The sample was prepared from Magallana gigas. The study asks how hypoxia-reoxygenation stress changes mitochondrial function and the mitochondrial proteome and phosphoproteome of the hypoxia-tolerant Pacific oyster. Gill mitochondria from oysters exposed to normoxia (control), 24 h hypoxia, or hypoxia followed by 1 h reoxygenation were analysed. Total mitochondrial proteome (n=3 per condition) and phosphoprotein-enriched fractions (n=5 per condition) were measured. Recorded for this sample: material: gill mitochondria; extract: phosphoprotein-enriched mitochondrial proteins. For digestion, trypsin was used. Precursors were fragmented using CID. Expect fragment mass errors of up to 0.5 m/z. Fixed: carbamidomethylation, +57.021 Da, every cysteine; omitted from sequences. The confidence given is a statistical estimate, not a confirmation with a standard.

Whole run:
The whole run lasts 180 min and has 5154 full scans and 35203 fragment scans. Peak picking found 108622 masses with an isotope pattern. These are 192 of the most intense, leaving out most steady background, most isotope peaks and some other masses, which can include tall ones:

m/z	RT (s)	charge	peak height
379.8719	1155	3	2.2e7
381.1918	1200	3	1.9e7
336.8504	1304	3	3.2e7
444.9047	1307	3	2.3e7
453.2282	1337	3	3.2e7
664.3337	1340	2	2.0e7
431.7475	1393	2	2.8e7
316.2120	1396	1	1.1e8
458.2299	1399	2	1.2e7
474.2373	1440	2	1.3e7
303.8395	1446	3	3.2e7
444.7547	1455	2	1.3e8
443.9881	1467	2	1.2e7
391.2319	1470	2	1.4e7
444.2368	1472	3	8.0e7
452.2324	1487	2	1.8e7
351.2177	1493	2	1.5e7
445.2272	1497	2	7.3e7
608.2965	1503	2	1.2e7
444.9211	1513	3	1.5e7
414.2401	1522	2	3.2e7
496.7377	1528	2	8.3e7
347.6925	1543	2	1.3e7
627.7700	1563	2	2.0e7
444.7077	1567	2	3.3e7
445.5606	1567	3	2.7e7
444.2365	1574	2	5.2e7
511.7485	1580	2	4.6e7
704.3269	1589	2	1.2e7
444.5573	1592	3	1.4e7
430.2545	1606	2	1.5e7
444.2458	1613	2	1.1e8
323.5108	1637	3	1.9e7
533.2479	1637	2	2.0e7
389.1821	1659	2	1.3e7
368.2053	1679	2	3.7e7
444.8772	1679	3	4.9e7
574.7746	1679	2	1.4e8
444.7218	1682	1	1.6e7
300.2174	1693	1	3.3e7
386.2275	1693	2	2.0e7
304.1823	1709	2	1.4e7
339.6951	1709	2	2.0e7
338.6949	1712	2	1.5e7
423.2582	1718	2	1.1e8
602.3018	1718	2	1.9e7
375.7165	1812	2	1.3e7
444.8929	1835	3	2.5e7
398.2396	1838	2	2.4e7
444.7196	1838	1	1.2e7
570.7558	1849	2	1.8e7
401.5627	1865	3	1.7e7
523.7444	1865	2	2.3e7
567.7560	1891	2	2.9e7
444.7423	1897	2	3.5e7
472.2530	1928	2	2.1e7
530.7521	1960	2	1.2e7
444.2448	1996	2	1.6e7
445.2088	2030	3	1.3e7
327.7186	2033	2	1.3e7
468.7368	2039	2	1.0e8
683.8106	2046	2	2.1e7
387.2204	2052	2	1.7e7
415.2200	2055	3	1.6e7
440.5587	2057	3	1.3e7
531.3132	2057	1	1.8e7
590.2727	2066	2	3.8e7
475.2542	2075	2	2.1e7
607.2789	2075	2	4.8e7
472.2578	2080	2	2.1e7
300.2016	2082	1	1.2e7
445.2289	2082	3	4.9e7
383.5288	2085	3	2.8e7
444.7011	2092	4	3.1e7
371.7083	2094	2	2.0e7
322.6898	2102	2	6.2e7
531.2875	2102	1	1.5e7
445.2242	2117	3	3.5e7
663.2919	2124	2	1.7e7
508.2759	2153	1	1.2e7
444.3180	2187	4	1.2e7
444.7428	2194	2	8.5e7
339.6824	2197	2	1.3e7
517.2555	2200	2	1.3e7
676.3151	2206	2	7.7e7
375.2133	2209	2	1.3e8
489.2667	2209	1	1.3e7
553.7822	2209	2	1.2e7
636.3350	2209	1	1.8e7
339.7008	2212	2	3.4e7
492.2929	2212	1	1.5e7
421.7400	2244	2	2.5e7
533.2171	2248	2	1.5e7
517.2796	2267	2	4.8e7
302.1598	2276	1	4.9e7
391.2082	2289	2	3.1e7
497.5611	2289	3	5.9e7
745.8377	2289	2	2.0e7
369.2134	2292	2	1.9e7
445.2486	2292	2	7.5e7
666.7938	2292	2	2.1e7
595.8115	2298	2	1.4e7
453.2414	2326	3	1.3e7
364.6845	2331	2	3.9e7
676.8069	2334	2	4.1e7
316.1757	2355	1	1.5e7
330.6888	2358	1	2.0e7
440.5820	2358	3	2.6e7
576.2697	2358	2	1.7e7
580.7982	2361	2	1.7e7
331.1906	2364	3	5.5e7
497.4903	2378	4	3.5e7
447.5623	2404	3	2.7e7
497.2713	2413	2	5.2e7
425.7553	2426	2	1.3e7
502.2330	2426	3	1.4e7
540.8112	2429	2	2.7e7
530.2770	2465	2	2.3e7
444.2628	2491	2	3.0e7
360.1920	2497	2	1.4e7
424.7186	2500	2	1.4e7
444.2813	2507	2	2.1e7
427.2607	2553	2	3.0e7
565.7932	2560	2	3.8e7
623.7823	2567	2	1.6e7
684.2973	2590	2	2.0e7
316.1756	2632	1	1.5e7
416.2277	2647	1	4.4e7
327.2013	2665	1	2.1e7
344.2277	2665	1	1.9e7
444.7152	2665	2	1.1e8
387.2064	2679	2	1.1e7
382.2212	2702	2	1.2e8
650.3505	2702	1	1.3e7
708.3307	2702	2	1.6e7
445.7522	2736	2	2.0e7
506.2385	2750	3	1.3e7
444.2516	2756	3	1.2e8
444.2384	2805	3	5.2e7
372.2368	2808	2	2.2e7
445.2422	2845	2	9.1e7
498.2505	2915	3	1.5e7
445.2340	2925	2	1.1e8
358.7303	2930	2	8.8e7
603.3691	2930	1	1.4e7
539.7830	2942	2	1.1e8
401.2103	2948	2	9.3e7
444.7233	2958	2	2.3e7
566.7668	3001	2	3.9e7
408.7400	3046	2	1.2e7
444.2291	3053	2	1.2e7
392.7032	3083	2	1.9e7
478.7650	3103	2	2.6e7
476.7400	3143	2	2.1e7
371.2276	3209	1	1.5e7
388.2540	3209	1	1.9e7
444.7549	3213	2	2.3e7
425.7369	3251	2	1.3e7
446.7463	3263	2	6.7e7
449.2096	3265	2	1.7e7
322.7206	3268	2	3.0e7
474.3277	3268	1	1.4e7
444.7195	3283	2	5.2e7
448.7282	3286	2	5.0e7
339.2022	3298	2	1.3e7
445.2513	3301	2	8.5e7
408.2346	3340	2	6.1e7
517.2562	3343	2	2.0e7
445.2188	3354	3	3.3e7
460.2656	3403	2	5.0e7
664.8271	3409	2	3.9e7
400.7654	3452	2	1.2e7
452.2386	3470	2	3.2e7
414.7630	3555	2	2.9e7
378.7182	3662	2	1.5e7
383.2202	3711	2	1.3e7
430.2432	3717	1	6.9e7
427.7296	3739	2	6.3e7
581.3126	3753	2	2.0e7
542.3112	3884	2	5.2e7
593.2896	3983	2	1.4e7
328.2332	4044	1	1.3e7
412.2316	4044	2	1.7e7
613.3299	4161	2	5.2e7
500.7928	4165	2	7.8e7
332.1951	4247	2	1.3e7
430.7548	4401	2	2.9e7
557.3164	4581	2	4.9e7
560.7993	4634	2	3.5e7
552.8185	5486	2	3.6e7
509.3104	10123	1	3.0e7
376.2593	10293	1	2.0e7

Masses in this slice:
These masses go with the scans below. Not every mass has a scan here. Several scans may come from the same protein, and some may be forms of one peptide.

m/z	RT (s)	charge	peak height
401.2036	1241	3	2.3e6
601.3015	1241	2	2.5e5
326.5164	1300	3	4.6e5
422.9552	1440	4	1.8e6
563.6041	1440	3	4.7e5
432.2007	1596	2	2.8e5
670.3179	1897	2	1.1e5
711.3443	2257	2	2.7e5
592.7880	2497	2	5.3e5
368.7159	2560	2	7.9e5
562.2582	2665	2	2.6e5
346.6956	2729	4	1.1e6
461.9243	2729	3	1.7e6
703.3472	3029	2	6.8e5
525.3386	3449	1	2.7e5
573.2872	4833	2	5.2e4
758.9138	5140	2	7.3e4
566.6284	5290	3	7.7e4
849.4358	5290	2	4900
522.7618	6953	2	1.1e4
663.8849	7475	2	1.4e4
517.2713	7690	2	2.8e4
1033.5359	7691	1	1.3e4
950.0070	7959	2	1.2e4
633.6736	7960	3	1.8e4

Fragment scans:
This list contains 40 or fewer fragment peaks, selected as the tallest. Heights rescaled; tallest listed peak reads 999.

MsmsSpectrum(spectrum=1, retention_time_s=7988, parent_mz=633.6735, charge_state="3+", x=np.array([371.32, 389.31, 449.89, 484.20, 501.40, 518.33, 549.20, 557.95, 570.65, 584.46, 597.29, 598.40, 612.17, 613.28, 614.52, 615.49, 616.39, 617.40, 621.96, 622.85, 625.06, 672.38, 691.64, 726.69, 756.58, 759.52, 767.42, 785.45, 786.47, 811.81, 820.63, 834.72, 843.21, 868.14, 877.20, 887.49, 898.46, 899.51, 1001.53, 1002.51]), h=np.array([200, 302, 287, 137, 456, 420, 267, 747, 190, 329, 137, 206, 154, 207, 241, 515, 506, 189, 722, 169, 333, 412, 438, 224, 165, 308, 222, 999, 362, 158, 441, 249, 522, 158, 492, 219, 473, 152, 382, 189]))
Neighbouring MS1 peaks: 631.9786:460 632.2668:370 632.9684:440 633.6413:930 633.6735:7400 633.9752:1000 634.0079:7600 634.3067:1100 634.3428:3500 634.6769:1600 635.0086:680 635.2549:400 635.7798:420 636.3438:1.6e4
Peptide call: ITAADEAIINQQLEELK (firm)
Matched peaks: y3 (389.31); y4 (518.33); y6 (759.52); y7 (887.49); y8 (1001.53); y8++ (501.40); y9++ (557.95); y10++ (614.52); y15++ (843.21); b7 (672.38); b8 (785.45); b9 (898.46); b9++ (449.89); b13++ (691.64); b15++ (820.63); b16++ (877.20); y3-H2O (371.32); b8-H2O (767.42); b16-H2O++ (868.14); b8 isotope (786.47); b9 isotope (899.51); y8 isotope (1002.51)

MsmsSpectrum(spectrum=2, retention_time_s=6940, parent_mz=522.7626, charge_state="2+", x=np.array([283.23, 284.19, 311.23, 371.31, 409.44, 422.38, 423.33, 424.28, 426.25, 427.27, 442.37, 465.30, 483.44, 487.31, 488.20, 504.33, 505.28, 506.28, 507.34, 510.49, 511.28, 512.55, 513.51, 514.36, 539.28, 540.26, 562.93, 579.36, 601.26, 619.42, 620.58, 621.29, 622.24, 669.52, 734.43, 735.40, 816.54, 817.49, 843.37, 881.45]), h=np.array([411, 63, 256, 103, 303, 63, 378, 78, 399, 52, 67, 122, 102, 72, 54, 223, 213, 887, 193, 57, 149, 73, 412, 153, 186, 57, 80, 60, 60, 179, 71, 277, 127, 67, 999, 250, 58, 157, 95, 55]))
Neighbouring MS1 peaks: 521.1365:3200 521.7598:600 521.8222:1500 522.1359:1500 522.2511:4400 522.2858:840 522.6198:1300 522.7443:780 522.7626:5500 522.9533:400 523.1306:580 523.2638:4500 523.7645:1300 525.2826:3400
Peptide call: YFDLPFSR (firm)
Matched peaks: y3 (409.44); y4 (506.28); y5 (619.42); y6 (734.43); y7 (881.45); b2 (311.23); b3 (426.25); b4 (539.28); a2 (283.23); a4 (511.28); precursor-H2O++ (513.51); b3 isotope (427.27); y4 isotope (507.34); b4 isotope (540.26); y5 isotope (620.58); y6 isotope (735.40)

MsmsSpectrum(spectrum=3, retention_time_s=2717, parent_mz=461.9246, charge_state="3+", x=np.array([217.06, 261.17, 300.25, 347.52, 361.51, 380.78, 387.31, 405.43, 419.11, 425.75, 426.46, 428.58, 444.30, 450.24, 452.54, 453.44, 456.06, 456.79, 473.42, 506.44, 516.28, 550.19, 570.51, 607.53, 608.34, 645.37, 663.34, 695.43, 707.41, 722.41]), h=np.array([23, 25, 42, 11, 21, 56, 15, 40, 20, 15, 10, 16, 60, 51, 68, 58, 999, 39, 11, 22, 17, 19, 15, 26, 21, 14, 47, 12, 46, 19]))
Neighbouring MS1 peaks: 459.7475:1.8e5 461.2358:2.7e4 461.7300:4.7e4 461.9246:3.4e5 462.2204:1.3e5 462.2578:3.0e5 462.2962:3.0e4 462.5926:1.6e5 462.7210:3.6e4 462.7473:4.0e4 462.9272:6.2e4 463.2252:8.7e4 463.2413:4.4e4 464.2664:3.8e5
Peptide call: EDKRPIEEIVR (firm)
Matched peaks: y5 (645.37); y8++ (506.44); a2 (217.06); precursor-H2O+++ (456.06)

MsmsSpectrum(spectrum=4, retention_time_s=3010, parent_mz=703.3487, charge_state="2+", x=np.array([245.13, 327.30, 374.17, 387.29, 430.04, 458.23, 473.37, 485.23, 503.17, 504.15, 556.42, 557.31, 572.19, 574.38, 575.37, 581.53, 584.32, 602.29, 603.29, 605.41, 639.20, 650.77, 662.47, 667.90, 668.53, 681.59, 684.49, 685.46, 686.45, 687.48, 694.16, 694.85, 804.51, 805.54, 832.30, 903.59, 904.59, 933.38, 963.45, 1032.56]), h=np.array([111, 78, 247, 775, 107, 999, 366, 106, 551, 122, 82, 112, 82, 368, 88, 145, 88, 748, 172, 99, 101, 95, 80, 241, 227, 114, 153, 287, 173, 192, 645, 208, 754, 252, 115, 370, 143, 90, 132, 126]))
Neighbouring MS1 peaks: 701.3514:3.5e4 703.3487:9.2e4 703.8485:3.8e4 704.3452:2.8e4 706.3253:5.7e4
Peptide call: (ac)-SDEEVVMTPTKK (firm)
Matched peaks: y4 (473.37); y5 (574.38); y7 (804.51); y8 (903.59); y9 (1032.56); y10++ (581.53); b2 (245.13); b3 (374.17); b4 (503.17); b5 (602.29); b7 (832.30); b8 (933.38); y5-H2O (556.42); y6-H2O (687.48); b4-H2O (485.23); b5-H2O (584.32); precursor-H2O++ (694.16); b4 isotope (504.15); y5 isotope (575.37); b5 isotope (603.29); y7 isotope (805.54); y8 isotope (904.59)

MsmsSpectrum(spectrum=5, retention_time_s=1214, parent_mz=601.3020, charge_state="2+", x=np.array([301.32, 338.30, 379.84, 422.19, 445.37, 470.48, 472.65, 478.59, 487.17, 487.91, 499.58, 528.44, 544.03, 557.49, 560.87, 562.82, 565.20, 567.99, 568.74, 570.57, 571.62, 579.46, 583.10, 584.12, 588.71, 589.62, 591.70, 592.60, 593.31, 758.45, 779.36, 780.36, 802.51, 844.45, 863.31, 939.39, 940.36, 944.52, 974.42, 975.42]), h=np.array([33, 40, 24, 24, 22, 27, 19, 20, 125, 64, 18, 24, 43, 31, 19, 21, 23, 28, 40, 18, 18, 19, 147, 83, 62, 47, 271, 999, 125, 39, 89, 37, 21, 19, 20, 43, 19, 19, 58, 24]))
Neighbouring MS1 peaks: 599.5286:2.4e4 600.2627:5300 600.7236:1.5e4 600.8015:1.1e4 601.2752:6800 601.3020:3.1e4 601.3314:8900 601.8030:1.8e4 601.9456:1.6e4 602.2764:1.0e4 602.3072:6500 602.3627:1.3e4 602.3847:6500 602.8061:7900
Peptide call: QEADFNRPPK (good)
Matched peaks: y6 (758.45); y6++ (379.84); a3 (301.32); precursor-H2O++ (592.60)

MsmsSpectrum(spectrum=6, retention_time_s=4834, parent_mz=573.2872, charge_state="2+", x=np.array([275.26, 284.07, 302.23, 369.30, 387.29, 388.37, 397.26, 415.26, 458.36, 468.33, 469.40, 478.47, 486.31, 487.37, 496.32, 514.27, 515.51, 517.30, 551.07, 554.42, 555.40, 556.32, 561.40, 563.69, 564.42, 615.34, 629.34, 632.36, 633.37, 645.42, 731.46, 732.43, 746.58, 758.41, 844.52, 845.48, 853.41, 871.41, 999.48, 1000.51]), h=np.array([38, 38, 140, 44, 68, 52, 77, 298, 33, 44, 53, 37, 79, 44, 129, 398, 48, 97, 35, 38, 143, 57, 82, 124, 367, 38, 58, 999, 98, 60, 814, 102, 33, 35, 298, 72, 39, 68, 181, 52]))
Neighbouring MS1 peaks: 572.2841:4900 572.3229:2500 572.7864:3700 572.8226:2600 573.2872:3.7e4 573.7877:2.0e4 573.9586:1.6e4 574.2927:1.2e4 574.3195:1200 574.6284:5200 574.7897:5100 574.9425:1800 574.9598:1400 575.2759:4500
Peptide call: N(deam)GELVDELQK (firm)
Matched peaks: y2 (275.26); y4 (517.30); y5 (632.36); y6 (731.46); y7 (844.52); b3 (302.23); b4 (415.26); b5 (514.27); b6 (629.34); b7 (758.41); b8 (871.41); b9 (999.48); y5-NH3 (615.34); b3-H2O (284.07); b4-H2O (397.26); b5-H2O (496.32); b8-H2O (853.41); a4 (387.29); a5 (486.31); precursor-H2O++ (564.42); y5 isotope (633.37); y6 isotope (732.43); y7 isotope (845.48); b9 isotope (1000.51)

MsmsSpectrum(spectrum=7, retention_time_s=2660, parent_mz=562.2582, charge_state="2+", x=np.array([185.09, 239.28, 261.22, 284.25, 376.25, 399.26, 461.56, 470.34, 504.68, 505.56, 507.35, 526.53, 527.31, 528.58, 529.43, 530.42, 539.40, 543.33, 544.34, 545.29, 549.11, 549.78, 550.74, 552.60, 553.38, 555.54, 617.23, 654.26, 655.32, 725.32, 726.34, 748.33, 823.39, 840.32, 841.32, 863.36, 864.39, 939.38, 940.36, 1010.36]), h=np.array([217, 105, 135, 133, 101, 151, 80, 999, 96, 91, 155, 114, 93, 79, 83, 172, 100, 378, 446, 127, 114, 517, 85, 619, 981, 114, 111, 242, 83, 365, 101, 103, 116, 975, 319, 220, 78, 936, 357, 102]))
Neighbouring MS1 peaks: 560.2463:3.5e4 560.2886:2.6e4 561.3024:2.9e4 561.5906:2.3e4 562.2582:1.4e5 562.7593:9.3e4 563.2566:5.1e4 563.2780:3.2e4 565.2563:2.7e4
Peptide call: LAVDAM(ox)MDNK (good); LAVDAMM(ox)DNK (speculative)
These differ only in where the modification sits.
Matched peaks for the first candidate: y2 (261.22); y3 (376.25); y4 (507.35); y5 (654.26); y6 (725.32); y7 (840.32); y8 (939.38); y9 (1010.36); b2 (185.09); b3 (284.25); b4 (399.26); b6 (617.23); b7 (748.33); b8 (863.36); y7-NH3 (823.39); b5 or y8++ (470.34); precursor-H2O++ (553.38); y5 isotope (655.32); y6 isotope (726.34); y7 isotope (841.32); b8 isotope (864.39); y8 isotope (940.36)

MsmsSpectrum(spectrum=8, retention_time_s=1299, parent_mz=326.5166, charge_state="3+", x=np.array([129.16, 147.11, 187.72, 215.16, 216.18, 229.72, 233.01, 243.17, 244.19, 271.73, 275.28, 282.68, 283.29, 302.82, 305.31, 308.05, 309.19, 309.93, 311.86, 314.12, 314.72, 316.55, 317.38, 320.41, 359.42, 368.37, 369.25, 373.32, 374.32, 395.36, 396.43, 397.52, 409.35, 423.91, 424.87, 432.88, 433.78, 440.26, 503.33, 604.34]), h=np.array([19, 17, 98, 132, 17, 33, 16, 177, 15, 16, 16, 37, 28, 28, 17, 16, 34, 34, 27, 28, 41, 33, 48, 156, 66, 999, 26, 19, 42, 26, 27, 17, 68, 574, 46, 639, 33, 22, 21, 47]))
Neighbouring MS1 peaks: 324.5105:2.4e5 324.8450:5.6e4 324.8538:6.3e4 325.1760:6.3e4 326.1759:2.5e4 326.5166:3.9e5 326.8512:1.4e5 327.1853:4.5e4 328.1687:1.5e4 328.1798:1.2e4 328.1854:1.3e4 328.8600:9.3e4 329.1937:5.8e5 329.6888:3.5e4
Peptide call: IEMTEVKK (firm)
Matched peaks: y4 (503.33); y6++ (368.37); y7++ (432.88); b2 (243.17); y7-H2O++ (423.91); a2 (215.16); y3++ or b3++ (187.72); precursor-H2O+++ (320.41)

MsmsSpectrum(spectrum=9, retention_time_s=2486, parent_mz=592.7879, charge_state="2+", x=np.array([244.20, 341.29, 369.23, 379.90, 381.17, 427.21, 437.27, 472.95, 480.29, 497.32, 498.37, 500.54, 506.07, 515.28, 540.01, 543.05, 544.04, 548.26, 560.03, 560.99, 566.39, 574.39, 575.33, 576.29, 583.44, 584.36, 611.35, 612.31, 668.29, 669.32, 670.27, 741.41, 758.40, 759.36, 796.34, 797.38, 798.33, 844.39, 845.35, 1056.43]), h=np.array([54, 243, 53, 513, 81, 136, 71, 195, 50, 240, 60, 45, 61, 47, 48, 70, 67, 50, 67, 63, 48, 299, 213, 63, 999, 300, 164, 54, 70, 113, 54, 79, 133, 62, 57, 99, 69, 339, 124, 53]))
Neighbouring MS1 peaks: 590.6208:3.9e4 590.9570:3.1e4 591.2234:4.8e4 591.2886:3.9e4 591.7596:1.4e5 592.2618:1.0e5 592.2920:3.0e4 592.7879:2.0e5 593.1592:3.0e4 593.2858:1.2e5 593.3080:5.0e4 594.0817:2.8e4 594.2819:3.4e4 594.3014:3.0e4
Peptide call: (pyro)-QEADFNRPPK (firm)
Matched peaks: y2 (244.20); y3 (341.29); y4 (497.32); y5 (611.35); y6 (758.40); y6++ (379.90); y7++ (437.27); y8++ (472.95); b4 (427.21); b5 (574.39); b7 (844.39); y4-NH3 (480.29); y6-NH3 (741.41); precursor-H2O++ (583.44); y4 isotope (498.37); y5 isotope (612.31); y6 isotope (759.36); b7 isotope (845.35)

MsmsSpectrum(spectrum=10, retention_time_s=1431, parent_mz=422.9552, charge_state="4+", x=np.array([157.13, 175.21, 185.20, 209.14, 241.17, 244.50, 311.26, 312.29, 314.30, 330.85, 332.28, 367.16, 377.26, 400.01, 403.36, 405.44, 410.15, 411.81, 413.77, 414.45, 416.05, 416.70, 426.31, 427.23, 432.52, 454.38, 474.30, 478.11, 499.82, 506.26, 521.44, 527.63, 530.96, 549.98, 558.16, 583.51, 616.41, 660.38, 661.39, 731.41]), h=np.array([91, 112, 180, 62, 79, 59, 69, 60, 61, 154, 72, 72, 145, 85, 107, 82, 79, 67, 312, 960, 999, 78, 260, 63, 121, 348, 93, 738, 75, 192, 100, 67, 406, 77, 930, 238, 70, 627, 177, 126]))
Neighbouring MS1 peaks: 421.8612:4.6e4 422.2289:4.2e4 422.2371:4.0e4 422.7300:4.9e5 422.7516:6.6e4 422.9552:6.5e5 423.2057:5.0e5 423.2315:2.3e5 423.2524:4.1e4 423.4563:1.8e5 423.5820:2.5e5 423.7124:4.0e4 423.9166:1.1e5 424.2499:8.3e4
Peptide call: QEADFNRPPKESDR (firm)
Matched peaks: y1 (175.21); y3 (377.26); y4 (506.26); y6 (731.41); y9++ (549.98); y9+++ (367.16); y10+++ (416.05); y11+++ (454.38); y12+++ (478.11); y1-H2O (157.13); y5-H2O (616.41); b2-NH3 (241.17); b3-H2O (311.26); b4-H2O (426.31); b10-H2O++ (583.51)

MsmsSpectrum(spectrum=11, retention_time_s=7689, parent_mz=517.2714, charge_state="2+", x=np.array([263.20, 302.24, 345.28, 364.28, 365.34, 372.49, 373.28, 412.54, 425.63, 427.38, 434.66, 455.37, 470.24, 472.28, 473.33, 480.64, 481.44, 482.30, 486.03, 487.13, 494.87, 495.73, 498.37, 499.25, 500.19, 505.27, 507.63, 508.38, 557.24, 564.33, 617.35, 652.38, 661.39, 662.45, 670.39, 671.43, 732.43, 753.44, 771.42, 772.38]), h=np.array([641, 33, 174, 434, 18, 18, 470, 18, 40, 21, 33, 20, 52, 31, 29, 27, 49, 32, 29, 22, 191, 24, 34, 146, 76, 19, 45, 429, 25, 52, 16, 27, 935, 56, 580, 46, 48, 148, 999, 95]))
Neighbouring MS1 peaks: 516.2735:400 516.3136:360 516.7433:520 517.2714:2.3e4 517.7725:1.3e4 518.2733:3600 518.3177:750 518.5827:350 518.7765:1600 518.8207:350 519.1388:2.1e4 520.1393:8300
Peptide call: GPFAPSLTPF (firm)
Matched peaks: y2 (263.20); y3 (364.28); y5 (564.33); y6 (661.39); y7 (732.43); b3 (302.24); b4 (373.28); b5 (470.24); b6 (557.24); b7 (670.39); b8 (771.42); b7-H2O (652.38); b8-H2O (753.44); a4 (345.28); precursor-H2O++ (508.38); y3 isotope (365.34); y6 isotope (662.45); b7 isotope (671.43); b8 isotope (772.38)

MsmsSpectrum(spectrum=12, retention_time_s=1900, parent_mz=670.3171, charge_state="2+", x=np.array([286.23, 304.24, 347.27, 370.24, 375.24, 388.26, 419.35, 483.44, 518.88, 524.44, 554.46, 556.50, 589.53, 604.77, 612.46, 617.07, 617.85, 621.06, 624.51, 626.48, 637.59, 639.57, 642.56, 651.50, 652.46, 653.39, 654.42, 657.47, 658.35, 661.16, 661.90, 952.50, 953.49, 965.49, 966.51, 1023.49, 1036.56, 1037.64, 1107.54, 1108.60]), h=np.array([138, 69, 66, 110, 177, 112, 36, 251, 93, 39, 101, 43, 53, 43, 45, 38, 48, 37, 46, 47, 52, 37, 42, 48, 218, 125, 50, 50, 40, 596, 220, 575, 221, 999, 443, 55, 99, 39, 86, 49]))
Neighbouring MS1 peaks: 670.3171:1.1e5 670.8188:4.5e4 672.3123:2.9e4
Peptide call: MTAAPSQYAGGGTK (good)
Matched peaks: y5 (419.35); y7 (653.39); y10 (965.49); y10++ (483.44); y11 (1036.56); y11++ (518.88); y12 (1107.54); y12++ (554.46); y13++ (604.77); b3 (304.24); b4 (375.24); b3-H2O (286.23); a4 (347.27); precursor-H2O++ (661.16); y7 isotope (654.42); y10 isotope (966.51); y11 isotope (1037.64); y12 isotope (1108.60)

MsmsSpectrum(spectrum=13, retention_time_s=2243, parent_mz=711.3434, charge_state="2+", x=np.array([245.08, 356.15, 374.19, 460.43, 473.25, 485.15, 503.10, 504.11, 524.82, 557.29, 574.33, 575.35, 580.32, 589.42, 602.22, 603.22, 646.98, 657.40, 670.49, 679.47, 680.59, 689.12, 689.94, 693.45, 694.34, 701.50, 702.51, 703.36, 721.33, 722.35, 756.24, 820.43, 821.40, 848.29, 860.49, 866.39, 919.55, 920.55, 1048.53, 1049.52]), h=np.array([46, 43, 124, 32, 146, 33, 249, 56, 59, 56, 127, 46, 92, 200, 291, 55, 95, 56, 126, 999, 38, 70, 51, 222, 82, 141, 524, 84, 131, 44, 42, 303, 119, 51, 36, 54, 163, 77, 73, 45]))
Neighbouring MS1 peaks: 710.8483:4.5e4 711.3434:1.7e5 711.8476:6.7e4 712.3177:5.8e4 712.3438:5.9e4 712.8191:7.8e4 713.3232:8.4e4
Against scan 4, this peptide measures about 15.99 Da heavier. Shared peaks include scan 4's b2, b3, b4, b5, y4 and y5. Shifted by that mass, divided by the ion's charge: scan 4's b7 to 848.29, y7 to 820.43, y8 to 919.55, y9 to 1048.53, y10++ to 589.42.
Peptide call: (ac)-SDEEVVM(ox)TPTKK (firm)
Matched peaks: y4 (473.25); y5 (574.33); y6 (721.33); y7 (820.43); y8 (919.55); y8++ (460.43); y9 (1048.53); y9++ (524.82); y10++ (589.42); y11++ (646.98); b2 (245.08); b3 (374.19); b4 (503.10); b5 (602.22); b7 (848.29); y5-NH3 (557.29); y10-H2O++ (580.32); b3-H2O (356.15); b4-H2O (485.15); precursor-H2O++ (702.51); b4 isotope (504.11); y5 isotope (575.35); b5 isotope (603.22); y6 isotope (722.35); y7 isotope (821.40); y8 isotope (920.55); y9 isotope (1049.52)

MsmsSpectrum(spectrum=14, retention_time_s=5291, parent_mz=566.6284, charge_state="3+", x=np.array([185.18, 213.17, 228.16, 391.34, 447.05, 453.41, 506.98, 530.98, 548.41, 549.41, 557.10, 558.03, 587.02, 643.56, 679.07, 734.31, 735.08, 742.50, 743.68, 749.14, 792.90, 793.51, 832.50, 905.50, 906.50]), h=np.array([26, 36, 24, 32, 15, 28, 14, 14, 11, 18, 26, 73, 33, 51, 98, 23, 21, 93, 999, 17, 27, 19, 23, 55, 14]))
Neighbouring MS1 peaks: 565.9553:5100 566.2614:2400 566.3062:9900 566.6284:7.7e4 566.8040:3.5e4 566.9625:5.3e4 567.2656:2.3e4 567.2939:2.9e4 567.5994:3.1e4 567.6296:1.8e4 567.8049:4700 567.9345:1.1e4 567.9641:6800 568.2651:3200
Peptide call: LVEALCAEHGINLMK (firm)
Matched peaks: y3 (391.34); y10++ (587.02); y11++ (643.56); y12++ (679.07); y13++ (743.68); y14++ (792.90); b2 (213.17); y13-H2O++ (734.31); a2 (185.18)

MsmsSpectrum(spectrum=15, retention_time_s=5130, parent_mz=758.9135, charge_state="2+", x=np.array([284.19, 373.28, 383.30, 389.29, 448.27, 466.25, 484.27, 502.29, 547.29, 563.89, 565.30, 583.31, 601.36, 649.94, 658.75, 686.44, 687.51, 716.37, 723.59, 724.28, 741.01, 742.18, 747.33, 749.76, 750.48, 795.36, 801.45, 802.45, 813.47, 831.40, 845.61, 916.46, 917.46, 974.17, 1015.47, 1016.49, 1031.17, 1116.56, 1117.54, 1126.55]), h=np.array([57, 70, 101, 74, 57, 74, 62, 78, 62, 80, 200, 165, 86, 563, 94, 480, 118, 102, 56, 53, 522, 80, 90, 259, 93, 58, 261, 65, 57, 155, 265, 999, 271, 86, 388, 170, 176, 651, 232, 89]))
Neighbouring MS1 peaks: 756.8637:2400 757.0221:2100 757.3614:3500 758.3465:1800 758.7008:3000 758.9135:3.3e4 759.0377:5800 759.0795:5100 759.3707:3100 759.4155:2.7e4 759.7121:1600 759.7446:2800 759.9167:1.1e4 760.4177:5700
Peptide call: LSTVTVDDPSLTIR (firm)
Matched peaks: y3 (389.29); y6 (686.44); y7 (801.45); y8 (916.46); y10 (1116.56); y12++ (658.75); b6 (601.36); b7 (716.37); b8 (831.40); y12-H2O++ (649.94); b3-H2O (284.19); b4-H2O (383.30); b6-H2O (583.31); b8-H2O (813.47); a4 (373.28); y9 or b10 (1015.47); precursor-H2O++ (749.76); y6 isotope (687.51); y7 isotope (802.45); y8 isotope (917.46); y10 isotope (1117.54)

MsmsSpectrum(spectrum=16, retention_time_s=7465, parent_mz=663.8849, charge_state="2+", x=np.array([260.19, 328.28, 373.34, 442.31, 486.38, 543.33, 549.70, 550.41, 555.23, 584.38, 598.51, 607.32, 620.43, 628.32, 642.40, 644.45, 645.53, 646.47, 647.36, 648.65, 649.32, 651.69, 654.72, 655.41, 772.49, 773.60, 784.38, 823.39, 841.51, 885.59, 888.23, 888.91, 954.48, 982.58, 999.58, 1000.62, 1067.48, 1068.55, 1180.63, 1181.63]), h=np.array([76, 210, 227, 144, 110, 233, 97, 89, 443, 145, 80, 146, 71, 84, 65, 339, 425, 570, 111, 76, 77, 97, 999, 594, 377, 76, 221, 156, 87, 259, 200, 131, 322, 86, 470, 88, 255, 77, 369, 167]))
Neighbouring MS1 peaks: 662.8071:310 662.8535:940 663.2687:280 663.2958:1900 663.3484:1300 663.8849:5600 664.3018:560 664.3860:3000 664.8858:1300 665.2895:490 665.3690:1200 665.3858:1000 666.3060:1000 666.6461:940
Peptide call: (ac)-ADVNLQTGLLLK (firm)
Matched peaks: y2 (260.19); y3 (373.34); y4 (486.38); y5 (543.33); y6 (644.45); y7 (772.49); y8 (885.59); y9 (999.58); y10++ (549.70); y11++ (607.32); b3 (328.28); b4 (442.31); b5 (555.23); b7 (784.38); b8 (841.51); b9 (954.48); b10 (1067.48); b11 (1180.63); y9-NH3 (982.58); y11-H2O++ (598.51); b8-H2O (823.39); precursor-H2O++ (654.72); y7 isotope (773.60); y9 isotope (1000.62); b10 isotope (1068.55); b11 isotope (1181.63)

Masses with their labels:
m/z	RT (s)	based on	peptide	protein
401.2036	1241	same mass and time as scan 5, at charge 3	QEADFNRPPK	Uncharacterized protein (K1S2Y0)
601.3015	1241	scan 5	QEADFNRPPK	Uncharacterized protein (K1S2Y0)
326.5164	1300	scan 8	IEMTEVKK	Actin-modulator (K1PE57)
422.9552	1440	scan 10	QEADFNRPPKESDR	Uncharacterized protein (K1S2Y0)
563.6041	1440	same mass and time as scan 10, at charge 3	QEADFNRPPKESDR	Uncharacterized protein (K1S2Y0)
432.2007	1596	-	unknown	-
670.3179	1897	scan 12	MTAAPSQYAGGGTK	Sec1 family domain-containing protein 1 (K1R2S3)
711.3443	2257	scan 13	(ac)-SDEEVVM(ox)TPTKK	Uncharacterized protein (K1S2Y0)
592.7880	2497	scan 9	(pyro)-QEADFNRPPK	Uncharacterized protein (K1S2Y0)
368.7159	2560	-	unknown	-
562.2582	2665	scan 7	LAVDAM(ox)MDNK (site uncertain)	Uncharacterized protein (K1S2Y0)
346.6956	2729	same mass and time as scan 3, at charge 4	EDKRPIEEIVR	Uncharacterized protein (K1S2Y0)
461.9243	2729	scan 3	EDKRPIEEIVR	Uncharacterized protein (K1S2Y0)
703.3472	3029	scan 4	(ac)-SDEEVVMTPTKK	Uncharacterized protein (K1S2Y0)
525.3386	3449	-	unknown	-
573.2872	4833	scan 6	N(deam)GELVDELQK	Glutaredoxin-related protein 5, mitochondrial (A0A8W8HXS3)
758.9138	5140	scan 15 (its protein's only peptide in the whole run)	LSTVTVDDPSLTIR	Uncharacterized protein (K1PUA3) (rests on one peptide)
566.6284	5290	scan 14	LVEALCAEHGINLMK	40S ribosomal protein S12 (K1R8C6)
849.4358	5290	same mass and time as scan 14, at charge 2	LVEALCAEHGINLMK	40S ribosomal protein S12 (K1R8C6)
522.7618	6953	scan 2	YFDLPFSR	Metalloendopeptidase OMA1, mitochondrial (A0A8W8NXM2)
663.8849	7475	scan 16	(ac)-ADVNLQTGLLLK	Failed axon connections-like protein (K1QNX0)
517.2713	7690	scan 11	GPFAPSLTPF	Failed axon connections-like protein (K1QNX0)
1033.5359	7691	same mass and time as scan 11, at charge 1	GPFAPSLTPF	Failed axon connections-like protein (K1QNX0)
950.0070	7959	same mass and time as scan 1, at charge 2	ITAADEAIINQQLEELK	Uncharacterized protein (K1S2Y0)
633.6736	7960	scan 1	ITAADEAIINQQLEELK	Uncharacterized protein (K1S2Y0)

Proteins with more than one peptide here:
- Scans 1, 3, 4, 5, 7, 9, 10 and 13: 6 peptides of Uncharacterized protein (CGI_10028468, K1S2Y0, Magallana gigas). These scans cover residues 45-56, 206-216, 239-255, 310-319 and 477-490 of its 617 residues.
- Scans 11 and 16: 2 peptides of Failed axon connections-like protein (CGI_10004516, K1QNX0, Magallana gigas). These scans cover residues 2-13 and 52-61 of its 263 residues.